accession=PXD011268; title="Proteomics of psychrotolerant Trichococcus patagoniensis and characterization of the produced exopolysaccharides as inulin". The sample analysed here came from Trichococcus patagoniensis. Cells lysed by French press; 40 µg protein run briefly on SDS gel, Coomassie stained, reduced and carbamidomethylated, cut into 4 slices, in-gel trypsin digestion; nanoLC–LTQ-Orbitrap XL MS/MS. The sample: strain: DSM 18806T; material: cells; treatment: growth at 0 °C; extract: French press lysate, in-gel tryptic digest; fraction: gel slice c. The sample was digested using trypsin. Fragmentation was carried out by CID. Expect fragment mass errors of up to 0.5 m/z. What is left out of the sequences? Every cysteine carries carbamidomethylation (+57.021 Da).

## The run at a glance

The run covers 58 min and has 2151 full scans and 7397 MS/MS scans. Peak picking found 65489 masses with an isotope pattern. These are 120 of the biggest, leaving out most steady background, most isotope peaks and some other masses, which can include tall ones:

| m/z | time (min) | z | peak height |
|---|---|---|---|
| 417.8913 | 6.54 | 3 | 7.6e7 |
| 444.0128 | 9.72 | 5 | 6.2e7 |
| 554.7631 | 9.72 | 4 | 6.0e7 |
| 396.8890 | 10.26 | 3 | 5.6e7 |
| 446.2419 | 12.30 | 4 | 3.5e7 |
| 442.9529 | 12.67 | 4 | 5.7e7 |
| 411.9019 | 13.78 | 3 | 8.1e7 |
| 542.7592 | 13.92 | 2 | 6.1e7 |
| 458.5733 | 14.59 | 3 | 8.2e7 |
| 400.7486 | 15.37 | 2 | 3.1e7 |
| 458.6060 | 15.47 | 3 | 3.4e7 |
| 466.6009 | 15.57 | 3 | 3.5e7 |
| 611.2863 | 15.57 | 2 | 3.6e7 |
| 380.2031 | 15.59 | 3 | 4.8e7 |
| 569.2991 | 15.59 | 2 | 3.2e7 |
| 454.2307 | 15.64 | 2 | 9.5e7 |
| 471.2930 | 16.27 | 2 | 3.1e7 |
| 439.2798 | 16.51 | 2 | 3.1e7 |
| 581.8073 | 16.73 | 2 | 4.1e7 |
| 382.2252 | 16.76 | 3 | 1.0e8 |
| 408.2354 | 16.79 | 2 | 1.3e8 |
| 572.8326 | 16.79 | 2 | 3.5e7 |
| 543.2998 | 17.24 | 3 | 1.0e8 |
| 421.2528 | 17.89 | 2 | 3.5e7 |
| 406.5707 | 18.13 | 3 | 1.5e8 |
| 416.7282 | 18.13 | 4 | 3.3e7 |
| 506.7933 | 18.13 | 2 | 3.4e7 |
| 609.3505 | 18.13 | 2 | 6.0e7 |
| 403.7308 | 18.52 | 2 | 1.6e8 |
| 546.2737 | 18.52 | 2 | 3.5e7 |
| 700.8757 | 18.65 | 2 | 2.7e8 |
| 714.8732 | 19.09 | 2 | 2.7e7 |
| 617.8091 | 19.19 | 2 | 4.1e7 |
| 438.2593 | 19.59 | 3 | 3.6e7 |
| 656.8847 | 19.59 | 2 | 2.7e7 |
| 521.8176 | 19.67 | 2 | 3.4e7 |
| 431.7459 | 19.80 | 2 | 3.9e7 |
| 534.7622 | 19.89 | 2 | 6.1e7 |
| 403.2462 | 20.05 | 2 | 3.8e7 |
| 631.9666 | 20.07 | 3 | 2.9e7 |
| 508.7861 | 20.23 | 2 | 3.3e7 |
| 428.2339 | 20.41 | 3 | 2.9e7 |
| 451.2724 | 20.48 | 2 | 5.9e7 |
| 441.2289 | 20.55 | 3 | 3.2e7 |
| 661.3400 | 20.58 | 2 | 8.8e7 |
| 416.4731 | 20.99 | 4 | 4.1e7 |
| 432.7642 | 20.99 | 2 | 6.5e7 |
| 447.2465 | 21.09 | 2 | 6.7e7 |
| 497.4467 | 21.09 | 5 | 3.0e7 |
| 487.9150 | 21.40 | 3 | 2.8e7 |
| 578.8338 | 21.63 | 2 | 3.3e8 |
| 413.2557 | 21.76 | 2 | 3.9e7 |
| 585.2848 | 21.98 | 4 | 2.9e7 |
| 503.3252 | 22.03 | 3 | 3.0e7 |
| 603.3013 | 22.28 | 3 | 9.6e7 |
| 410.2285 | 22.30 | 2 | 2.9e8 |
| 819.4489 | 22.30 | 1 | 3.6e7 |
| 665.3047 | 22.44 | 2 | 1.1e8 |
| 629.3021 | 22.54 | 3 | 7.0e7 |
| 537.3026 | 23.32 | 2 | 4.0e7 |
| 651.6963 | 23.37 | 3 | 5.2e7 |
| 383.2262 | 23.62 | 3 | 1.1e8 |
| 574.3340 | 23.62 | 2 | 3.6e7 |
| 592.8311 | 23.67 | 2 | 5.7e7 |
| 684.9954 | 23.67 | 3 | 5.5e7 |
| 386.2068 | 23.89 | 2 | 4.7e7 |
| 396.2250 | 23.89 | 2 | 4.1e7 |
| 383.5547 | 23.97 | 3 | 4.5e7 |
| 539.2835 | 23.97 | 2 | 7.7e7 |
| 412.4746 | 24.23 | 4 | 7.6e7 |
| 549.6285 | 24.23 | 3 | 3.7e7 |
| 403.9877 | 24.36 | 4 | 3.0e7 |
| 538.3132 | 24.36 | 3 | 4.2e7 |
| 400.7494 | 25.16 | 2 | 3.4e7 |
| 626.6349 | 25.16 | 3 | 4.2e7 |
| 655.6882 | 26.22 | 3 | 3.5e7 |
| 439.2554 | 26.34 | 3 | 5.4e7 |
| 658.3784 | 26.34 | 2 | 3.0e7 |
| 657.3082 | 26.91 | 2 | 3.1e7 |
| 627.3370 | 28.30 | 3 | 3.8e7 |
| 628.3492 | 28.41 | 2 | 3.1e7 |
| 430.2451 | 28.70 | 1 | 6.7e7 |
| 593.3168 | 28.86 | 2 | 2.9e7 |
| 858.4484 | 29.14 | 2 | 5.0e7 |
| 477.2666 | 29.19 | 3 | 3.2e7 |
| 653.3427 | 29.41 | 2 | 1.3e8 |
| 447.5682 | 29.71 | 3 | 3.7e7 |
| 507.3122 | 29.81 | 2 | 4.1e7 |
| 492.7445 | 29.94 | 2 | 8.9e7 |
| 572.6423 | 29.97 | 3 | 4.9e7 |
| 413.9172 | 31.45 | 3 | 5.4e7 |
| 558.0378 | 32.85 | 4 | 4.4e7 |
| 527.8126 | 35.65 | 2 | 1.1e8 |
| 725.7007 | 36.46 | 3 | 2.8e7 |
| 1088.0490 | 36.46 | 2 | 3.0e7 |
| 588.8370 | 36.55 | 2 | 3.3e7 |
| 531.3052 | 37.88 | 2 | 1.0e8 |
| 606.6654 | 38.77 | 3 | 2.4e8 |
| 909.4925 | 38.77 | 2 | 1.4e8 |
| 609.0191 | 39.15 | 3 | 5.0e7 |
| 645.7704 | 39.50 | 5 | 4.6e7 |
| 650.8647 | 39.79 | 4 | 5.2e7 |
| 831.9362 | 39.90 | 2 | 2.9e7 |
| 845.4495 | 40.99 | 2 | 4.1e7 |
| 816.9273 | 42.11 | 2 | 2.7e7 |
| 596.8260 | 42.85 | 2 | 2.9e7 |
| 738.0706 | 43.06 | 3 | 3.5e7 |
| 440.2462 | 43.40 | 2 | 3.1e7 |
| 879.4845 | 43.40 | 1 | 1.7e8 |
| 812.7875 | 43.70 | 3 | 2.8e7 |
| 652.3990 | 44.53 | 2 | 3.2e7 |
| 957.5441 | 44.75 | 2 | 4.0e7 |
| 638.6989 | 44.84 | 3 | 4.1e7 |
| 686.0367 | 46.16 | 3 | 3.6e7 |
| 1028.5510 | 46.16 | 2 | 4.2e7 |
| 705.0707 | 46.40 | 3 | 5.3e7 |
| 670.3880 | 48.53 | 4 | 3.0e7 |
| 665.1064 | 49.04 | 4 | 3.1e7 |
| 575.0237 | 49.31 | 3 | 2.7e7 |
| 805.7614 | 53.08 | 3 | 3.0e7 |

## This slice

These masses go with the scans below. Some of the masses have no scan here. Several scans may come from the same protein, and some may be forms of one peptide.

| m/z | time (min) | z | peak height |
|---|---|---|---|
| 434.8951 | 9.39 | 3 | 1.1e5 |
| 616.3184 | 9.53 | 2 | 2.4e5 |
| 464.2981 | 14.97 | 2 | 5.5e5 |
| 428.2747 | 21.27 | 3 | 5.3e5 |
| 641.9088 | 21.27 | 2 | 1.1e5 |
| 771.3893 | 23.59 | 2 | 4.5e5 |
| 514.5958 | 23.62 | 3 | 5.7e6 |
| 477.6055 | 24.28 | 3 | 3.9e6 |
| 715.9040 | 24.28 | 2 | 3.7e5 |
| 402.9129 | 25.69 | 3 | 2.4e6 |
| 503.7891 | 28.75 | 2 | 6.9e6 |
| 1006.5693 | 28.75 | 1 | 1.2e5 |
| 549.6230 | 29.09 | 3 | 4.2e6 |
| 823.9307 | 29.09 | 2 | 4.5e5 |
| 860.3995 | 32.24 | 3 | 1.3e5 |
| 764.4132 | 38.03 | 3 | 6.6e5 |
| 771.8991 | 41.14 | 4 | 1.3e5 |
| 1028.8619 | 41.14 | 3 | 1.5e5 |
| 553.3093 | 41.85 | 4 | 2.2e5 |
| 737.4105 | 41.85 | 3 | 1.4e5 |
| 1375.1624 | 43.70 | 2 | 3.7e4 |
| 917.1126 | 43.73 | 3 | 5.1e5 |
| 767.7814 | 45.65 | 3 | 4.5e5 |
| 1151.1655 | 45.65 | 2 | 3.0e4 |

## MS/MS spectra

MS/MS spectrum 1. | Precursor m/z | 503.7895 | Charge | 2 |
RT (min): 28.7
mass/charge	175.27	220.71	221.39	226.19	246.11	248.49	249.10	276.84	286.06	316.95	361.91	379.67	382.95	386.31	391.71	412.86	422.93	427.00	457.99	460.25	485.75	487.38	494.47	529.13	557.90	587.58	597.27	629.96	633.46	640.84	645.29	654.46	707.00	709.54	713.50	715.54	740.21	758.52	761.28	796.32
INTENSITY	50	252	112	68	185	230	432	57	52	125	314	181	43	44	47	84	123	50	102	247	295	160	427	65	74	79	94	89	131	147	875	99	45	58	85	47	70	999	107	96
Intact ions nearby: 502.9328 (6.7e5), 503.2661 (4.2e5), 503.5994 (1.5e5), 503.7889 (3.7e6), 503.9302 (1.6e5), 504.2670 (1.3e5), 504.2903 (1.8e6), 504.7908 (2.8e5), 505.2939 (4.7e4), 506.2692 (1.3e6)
Peaks accounted for: 175.27 -> y1, 246.11 -> y2, 460.25 -> y4, 645.29 -> y6, 758.52 -> y7, 379.67 -> y7 2+, 249.10 -> b2, 761.28 -> b7, 529.13 -> b5-H2O, 494.47 -> prec-H2O 2+
Likeliest peptide: TFLGQTLAR, 99%
From: ATP-dependent Clp protease ATP-binding subunit ClpX (clpX, A0A2T5ILN0)

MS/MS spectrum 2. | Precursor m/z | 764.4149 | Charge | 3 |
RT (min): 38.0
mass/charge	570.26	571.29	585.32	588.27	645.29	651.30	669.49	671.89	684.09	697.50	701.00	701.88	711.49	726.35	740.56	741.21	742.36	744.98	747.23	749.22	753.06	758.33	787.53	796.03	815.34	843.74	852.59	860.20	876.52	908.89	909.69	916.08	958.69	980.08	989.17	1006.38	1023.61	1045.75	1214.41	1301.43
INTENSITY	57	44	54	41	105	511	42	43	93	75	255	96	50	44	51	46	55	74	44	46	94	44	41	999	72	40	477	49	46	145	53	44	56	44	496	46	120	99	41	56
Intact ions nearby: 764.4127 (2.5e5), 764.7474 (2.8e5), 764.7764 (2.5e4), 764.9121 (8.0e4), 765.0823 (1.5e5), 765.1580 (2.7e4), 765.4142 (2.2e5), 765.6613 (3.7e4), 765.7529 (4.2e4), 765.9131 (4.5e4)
Peaks accounted for: 645.29 -> y6, 796.03 -> y16 2+, 908.89 -> y18 2+, 989.17 -> y19 2+, 1045.75 -> y20 2+, 1023.61 -> b20 2+, 852.59 -> y17 2+ or b17 2+
Likeliest peptide: SNICLIGPTGSGKTFLGQTLAR, 99%
From: ATP-dependent Clp protease ATP-binding subunit ClpX (clpX, A0A2T5ILN0)

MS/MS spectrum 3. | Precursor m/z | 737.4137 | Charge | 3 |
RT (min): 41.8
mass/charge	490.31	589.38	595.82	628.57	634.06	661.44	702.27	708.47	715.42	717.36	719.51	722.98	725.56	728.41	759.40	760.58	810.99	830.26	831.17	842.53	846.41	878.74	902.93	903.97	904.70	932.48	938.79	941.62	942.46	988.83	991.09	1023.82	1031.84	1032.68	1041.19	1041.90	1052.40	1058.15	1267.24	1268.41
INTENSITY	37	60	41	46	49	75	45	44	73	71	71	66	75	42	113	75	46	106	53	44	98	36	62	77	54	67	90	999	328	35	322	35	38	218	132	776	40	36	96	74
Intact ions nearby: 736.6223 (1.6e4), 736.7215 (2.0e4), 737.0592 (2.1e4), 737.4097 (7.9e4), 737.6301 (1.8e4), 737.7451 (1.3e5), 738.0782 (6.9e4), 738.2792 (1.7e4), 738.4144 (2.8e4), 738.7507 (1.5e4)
Peaks accounted for: 490.31 -> y5, 589.38 -> y6, 702.27 -> y7, 759.40 -> y8, 830.26 -> y9, 842.53 -> y16 2+, 941.62 -> y18 2+, 991.09 -> y19 2+, 1041.90 -> y20 2+, 1032.68 -> b20 2+ or y20-H2O 2+, 831.17 -> y9 isotope
Likeliest peptide: KTVPTTFEFTDIAGIVKGASK, 99%
From: Ribosome-binding ATPase YchF (ychF, A0A2T5IIE0)

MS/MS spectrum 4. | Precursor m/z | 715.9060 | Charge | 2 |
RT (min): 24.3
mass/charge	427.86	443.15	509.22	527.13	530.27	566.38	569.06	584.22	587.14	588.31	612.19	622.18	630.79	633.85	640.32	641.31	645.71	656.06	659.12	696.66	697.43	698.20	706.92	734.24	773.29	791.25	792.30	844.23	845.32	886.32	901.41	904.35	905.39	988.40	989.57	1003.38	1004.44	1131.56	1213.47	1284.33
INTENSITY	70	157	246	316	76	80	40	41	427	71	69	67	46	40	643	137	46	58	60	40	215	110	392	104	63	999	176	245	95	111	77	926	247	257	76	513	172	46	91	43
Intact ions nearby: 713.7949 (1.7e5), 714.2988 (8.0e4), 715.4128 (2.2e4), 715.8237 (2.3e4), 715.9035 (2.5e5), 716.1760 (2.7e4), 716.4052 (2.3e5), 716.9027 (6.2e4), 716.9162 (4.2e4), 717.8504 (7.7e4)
Peaks accounted for: 443.15 -> y4, 530.27 -> y5, 587.14 -> y6, 734.24 -> y7, 791.25 -> y8, 904.35 -> y9, 1003.38 -> y10, 1131.56 -> y11, 566.38 -> y11 2+, 630.79 -> y12 2+, 527.13 -> b5, 640.32 -> b6, 697.43 -> b7, 844.23 -> b8, 901.41 -> b9, 988.40 -> b10, 1213.47 -> b12, 773.29 -> y8-H2O, 886.32 -> y9-H2O, 509.22 -> b5-H2O, 612.19 -> a6, 706.92 -> prec-H2O 2+, 588.31 -> y6 isotope, 641.31 -> b6 isotope, 792.30 -> y8 isotope, 845.32 -> b8 isotope, 905.39 -> y9 isotope, 989.57 -> b10 isotope, 1004.44 -> y10 isotope
Likeliest peptide: LGEKVIGFGSPQAK, 99%
From: ATP-dependent Clp protease ATP-binding subunit ClpX (clpX, A0A2T5ILN0)

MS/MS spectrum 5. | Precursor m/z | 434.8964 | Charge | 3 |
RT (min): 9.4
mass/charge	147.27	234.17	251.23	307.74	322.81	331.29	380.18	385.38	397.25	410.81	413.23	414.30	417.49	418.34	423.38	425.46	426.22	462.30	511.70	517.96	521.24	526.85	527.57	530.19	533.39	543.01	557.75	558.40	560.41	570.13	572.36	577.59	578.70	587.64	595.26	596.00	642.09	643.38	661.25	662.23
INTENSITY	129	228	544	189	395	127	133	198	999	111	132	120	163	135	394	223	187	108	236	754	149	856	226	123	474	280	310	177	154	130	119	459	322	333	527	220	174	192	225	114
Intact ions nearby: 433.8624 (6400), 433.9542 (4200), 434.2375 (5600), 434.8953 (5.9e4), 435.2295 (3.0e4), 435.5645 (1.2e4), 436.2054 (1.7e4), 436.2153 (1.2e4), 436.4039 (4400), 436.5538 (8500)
Peaks accounted for: 533.39 -> y4, 661.25 -> y5, 331.29 -> y5 2+, 462.30 -> y7 2+, 526.85 -> y8 2+, 595.26 -> y9 2+, 397.25 -> y9 3+, 251.23 -> b2, 380.18 -> b3, 543.01 -> b4, 642.09 -> b5, 662.23 -> y5 isotope
Likeliest peptide: LHEYVQEKEK, 99%
From: Replicative DNA helicase loader DnaI (C8U37_10156, A0A2T5IQW9)

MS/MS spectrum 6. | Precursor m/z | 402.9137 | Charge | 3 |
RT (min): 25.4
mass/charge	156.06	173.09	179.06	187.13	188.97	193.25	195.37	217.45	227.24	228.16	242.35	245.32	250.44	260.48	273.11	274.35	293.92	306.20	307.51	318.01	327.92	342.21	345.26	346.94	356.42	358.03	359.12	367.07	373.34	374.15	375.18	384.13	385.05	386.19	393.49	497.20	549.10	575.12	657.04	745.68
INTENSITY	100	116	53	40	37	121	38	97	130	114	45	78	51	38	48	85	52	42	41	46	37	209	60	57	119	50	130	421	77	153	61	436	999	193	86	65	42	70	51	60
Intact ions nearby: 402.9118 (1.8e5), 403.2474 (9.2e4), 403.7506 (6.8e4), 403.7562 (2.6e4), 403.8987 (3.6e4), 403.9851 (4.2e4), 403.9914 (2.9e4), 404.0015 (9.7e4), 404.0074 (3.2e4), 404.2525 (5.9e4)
Peaks accounted for: none
Likeliest peptide: unidentified

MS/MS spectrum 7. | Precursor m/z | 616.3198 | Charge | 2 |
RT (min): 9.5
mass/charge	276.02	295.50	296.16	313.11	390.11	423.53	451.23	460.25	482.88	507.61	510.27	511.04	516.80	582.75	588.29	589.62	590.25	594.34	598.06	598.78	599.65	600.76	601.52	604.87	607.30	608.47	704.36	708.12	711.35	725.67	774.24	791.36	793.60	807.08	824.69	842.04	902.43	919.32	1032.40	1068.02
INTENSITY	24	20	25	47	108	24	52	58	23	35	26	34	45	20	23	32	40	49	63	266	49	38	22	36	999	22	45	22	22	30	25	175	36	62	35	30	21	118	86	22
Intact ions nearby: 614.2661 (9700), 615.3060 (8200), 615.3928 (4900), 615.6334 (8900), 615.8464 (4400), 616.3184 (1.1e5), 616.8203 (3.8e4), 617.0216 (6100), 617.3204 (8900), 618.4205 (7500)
Peaks accounted for: 276.02 -> y2, 390.11 -> y3, 590.25 -> y5, 704.36 -> y6, 791.36 -> y7, 919.32 -> y8, 460.25 -> y8 2+, 1032.40 -> y9, 516.80 -> y9 2+, 313.11 -> b3, 774.24 -> y7-NH3, 902.43 -> y8-NH3, 296.16 -> b3-NH3, 510.27 -> b5-H2O, 607.30 -> prec-H2O 2+
Likeliest peptide: QAIQSNTVNEK, 99%
From: Replicative DNA helicase loader DnaI (C8U37_10156, A0A2T5IQW9)

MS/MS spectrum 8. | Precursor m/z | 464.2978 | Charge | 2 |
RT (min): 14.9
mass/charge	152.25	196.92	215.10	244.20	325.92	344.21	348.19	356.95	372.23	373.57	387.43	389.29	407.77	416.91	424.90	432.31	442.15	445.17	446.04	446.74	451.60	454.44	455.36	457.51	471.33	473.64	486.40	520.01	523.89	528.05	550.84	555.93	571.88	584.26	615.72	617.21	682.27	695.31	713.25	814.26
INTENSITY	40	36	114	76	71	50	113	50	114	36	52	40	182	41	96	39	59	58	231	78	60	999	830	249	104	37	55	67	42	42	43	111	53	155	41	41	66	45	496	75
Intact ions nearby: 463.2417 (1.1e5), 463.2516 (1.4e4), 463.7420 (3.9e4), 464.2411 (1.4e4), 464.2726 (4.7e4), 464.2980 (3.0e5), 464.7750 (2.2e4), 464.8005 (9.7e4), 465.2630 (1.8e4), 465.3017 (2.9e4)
Peaks accounted for: 244.20 -> y2, 372.23 -> y3, 471.33 -> y4, 584.26 -> y5, 713.25 -> y6, 407.77 -> y7 2+, 215.10 -> b2, 344.21 -> b3, 457.51 -> b4, 695.31 -> y6-H2O, 348.19 -> y6-H2O 2+
Likeliest peptide: LTELVKPK, 99%
From: Ribosome-binding ATPase YchF (ychF, A0A2T5IIE0)

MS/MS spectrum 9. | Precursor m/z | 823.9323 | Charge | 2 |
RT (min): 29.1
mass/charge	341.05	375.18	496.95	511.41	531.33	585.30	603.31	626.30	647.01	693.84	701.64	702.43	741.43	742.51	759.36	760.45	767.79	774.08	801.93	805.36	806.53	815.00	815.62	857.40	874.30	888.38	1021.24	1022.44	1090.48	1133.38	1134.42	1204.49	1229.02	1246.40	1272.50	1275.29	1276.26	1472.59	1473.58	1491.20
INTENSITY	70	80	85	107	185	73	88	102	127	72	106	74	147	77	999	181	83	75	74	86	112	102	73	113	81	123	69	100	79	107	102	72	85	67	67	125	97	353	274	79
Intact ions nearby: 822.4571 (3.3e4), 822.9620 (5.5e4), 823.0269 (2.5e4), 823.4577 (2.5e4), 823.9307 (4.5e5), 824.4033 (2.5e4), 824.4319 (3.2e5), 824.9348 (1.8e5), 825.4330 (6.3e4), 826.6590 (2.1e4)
Peaks accounted for: 375.18 -> y3, 531.33 -> y4, 759.36 -> y6, 874.30 -> y7, 1021.24 -> y8, 511.41 -> y8 2+, 647.01 -> y11 2+, 767.79 -> y13 2+, 626.30 -> b6, 888.38 -> b8, 1272.50 -> b11, 1472.59 -> b13, 741.43 -> y6-H2O, 857.40 -> y7-NH3, 1133.38 -> y9-NH3, 1204.49 -> y10-NH3, 815.00 -> prec-H2O 2+, 742.51 -> y6-H2O isotope, 760.45 -> y6 isotope, 1473.58 -> b13 isotope
Likeliest peptide: LLQAAEFDVERAER, 99%
From: ATP-dependent Clp protease ATP-binding subunit ClpX (clpX, A0A2T5ILN0)

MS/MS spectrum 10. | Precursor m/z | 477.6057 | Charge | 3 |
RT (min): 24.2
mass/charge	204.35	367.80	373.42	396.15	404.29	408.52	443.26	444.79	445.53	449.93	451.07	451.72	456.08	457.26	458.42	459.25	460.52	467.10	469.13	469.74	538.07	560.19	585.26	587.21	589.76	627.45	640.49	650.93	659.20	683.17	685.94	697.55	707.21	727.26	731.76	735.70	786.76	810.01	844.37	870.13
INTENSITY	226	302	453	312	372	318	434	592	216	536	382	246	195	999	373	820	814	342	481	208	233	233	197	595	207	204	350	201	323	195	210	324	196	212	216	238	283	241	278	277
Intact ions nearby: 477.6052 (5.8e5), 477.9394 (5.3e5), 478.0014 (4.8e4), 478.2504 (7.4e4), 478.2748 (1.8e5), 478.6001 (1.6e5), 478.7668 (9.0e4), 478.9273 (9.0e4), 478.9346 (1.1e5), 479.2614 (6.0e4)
Same neutral mass as scan 4, at another charge and at about the same time. The peaks in common include that scan's b6, b7, b8, y4 and y6.
Peaks accounted for: 443.26 -> y4, 587.21 -> y6, 367.80 -> y7 2+, 396.15 -> y8 2+, 659.20 -> y13 2+, 640.49 -> b6, 697.55 -> b7, 844.37 -> b8, 451.72 -> b9 2+
Likeliest peptide: LGEKVIGFGSPQAK, 90%
From: ATP-dependent Clp protease ATP-binding subunit ClpX (clpX, A0A2T5ILN0)

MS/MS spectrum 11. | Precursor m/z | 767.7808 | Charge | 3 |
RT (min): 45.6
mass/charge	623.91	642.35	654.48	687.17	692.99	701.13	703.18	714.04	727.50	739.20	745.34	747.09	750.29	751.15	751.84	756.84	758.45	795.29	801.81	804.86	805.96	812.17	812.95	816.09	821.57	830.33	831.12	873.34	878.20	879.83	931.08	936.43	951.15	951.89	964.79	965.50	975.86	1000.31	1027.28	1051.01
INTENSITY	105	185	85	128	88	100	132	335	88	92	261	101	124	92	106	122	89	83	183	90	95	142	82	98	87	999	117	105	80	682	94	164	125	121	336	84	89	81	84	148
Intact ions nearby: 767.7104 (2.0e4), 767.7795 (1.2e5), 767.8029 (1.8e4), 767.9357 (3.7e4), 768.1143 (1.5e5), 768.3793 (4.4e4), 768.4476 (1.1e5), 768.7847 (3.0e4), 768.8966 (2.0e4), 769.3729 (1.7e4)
Peaks accounted for: 745.34 -> y14 2+, 830.33 -> y16 2+, 879.83 -> y17 2+, 964.79 -> y19 2+, 1051.01 -> y21 2+, 642.35 -> b7, 654.48 -> b14 2+
Likeliest peptide: SLTAGIVGLPNVGKSTLFNAITK, 99%
From: Ribosome-binding ATPase YchF (ychF, A0A2T5IIE0)

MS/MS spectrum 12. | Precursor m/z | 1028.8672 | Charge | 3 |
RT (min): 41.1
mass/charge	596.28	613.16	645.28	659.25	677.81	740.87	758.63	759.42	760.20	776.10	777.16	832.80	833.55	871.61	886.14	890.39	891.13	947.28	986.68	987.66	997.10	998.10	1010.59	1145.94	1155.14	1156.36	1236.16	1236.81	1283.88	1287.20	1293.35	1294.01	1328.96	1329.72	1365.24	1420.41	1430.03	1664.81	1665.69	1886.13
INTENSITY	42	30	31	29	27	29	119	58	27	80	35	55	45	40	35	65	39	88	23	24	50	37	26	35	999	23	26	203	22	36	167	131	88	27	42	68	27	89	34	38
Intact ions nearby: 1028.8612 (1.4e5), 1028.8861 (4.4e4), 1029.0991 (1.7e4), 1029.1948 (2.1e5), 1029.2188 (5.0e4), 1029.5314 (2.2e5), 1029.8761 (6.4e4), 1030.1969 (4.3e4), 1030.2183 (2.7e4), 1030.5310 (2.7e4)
Peaks accounted for: 659.25 -> y5, 677.81 -> y12 2+, 1664.81 -> y15, 832.80 -> y15 2+, 890.39 -> y16 2+, 1155.14 -> y21 2+, 1236.81 -> y22 2+, 1293.35 -> y23 2+, 1328.96 -> y24 2+, 613.16 -> b7, 776.10 -> b8, 1145.94 -> y21-H2O 2+, 596.28 -> b7-NH3, 947.28 -> y17 2+ or y26-H2O 3+, 777.16 -> b8 isotope, 1665.69 -> y15 isotope
Likeliest peptide: AGVEAANYPFATIDPNVGVVEVPDERLNK, 90%
From: Ribosome-binding ATPase YchF (ychF, A0A2T5IIE0)

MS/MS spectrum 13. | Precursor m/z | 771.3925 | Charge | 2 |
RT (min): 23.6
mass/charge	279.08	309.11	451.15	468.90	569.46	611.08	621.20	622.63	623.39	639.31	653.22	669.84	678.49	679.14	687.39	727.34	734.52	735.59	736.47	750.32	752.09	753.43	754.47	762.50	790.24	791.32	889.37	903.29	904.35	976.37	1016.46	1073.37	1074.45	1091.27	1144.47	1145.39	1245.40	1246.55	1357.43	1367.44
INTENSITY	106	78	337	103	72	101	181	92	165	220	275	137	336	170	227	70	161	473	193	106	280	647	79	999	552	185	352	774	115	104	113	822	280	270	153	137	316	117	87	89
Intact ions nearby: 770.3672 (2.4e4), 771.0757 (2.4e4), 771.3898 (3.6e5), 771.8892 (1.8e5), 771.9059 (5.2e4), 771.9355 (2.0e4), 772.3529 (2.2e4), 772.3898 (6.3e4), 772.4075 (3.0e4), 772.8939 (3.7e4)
Peaks accounted for: 451.15 -> y3, 653.22 -> y5, 790.24 -> y6, 903.29 -> y7, 1016.46 -> y8, 1073.37 -> y9, 1144.47 -> y10, 1245.40 -> y11, 623.39 -> y11 2+, 687.39 -> y12 2+, 735.59 -> y13 2+, 639.31 -> b7, 889.37 -> b9, 976.37 -> b10, 1367.44 -> b13, 279.08 -> b3-H2O, 621.20 -> b7-H2O, 762.50 -> prec-H2O 2+, 791.32 -> y6 isotope, 904.35 -> y7 isotope, 1145.39 -> y10 isotope, 1246.55 -> y11 isotope
Likeliest peptide: APQTAGIIHSDFER, 99%
From: Ribosome-binding ATPase YchF (ychF, A0A2T5IIE0)

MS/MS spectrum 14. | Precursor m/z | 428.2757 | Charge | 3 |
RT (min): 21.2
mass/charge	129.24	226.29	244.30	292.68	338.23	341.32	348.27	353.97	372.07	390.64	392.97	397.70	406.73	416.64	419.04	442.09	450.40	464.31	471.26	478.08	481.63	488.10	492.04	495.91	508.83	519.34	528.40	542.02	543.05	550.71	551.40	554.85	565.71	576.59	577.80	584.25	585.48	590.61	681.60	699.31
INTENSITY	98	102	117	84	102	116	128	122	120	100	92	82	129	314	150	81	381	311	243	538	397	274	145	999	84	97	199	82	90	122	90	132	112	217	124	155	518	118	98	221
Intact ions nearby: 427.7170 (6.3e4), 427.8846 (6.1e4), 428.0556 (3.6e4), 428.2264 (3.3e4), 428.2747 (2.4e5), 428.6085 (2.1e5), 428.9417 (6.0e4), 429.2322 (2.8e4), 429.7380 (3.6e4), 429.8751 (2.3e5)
Relative to scan 8, the neutral mass is about 355.22 Da heavier. Recurring here: scan 8's y3, y4 and y5. Shifted by that mass, divided by the ion's charge: scan 8's b3 to 699.31 (b6 here), y7 2+ to 585.48 (y10 2+ here).
Peaks accounted for: 372.07 -> y3, 471.26 -> y4, 584.25 -> y5, 292.68 -> y5 2+, 464.31 -> y8 2+, 528.40 -> y9 2+, 585.48 -> y10 2+, 699.31 -> b6, 406.73 -> b7 2+, 338.23 -> b3-H2O
Likeliest peptide: LNKLTELVKPK, 99%
From: Ribosome-binding ATPase YchF (ychF, A0A2T5IIE0)

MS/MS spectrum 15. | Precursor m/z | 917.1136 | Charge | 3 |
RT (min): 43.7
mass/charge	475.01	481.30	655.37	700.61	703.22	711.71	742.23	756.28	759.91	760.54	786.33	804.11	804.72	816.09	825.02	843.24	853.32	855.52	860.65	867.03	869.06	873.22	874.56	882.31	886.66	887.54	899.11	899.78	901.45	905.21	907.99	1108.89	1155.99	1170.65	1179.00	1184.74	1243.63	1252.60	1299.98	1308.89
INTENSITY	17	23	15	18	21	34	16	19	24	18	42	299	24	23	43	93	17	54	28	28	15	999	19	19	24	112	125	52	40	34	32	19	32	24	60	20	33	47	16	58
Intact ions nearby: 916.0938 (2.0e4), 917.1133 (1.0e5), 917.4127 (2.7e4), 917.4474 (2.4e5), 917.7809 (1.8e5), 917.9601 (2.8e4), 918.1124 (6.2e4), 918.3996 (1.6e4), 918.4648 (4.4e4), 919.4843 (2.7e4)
Peaks accounted for: 711.71 -> y12 2+, 703.22 -> b6, 843.24 -> b16 2+, 1252.60 -> b23 2+, 873.22 -> b24 3+, 901.45 -> y8-NH3, 1243.63 -> b23-H2O 2+, 887.54 -> a8
Likeliest peptide: CVITDNIVNGIGAPM[Oxidation]LFDEDGKQIN, 90%
From: ATP-dependent Clp protease ATP-binding subunit ClpX (clpX, A0A2T5ILN0)

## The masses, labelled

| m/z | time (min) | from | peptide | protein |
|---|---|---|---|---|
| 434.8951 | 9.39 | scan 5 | LHEYVQEKEK | Replicative DNA helicase loader DnaI (A0A2T5IQW9) |
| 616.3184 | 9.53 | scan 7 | QAIQSNTVNEK | Replicative DNA helicase loader DnaI (A0A2T5IQW9) |
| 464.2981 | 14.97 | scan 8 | LTELVKPK | ychF |
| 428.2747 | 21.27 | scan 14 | LNKLTELVKPK | ychF |
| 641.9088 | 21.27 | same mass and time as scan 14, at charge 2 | LNKLTELVKPK | ychF |
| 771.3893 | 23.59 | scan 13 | APQTAGIIHSDFER | ychF |
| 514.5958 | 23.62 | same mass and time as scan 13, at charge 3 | APQTAGIIHSDFER | ychF |
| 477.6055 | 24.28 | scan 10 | LGEKVIGFGSPQAK | clpX |
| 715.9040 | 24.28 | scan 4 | LGEKVIGFGSPQAK | clpX |
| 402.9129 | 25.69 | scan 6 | no label | - |
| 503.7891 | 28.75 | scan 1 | TFLGQTLAR | clpX |
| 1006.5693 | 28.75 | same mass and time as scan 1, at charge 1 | TFLGQTLAR | clpX |
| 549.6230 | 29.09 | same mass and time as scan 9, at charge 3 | LLQAAEFDVERAER | clpX |
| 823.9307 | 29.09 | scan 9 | LLQAAEFDVERAER | clpX |
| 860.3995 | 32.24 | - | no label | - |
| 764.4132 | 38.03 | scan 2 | SNICLIGPTGSGKTFLGQTLAR | clpX |
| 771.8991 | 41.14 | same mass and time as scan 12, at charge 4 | AGVEAANYPFATIDPNVGVVEVPDERLNK | ychF |
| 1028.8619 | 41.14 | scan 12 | AGVEAANYPFATIDPNVGVVEVPDERLNK | ychF |
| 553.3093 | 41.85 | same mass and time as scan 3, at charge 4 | KTVPTTFEFTDIAGIVKGASK | ychF |
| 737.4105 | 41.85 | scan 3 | KTVPTTFEFTDIAGIVKGASK | ychF |
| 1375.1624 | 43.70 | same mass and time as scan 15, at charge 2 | CVITDNIVNGIGAPM[Oxidation]LFDEDGKQIN | clpX |
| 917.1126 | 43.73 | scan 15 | CVITDNIVNGIGAPM[Oxidation]LFDEDGKQIN | clpX |
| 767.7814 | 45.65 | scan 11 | SLTAGIVGLPNVGKSTLFNAITK | ychF |
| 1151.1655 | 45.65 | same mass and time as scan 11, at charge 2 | SLTAGIVGLPNVGKSTLFNAITK | ychF |

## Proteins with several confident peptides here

- Scans 1, 2, 4, 9, 10 and 15: 5 peptides of ATP-dependent Clp protease ATP-binding subunit ClpX (clpX, A0A2T5ILN0). These scans cover residues 112-133, 164-177, 261-274 and 391-415 of its 415 residues.
- Scans 3, 8, 11, 12, 13 and 14: 6 peptides of Ribosome-binding ATPase YchF (ychF, A0A2T5IIE0). These scans cover residues 2-82 and 304-317 of its 366 residues.
- Scans 5 and 7: 2 peptides of Replicative DNA helicase loader DnaI (C8U37_10156, A0A2T5IQW9). These scans cover residues 57-66 and 202-212 of its 308 residues.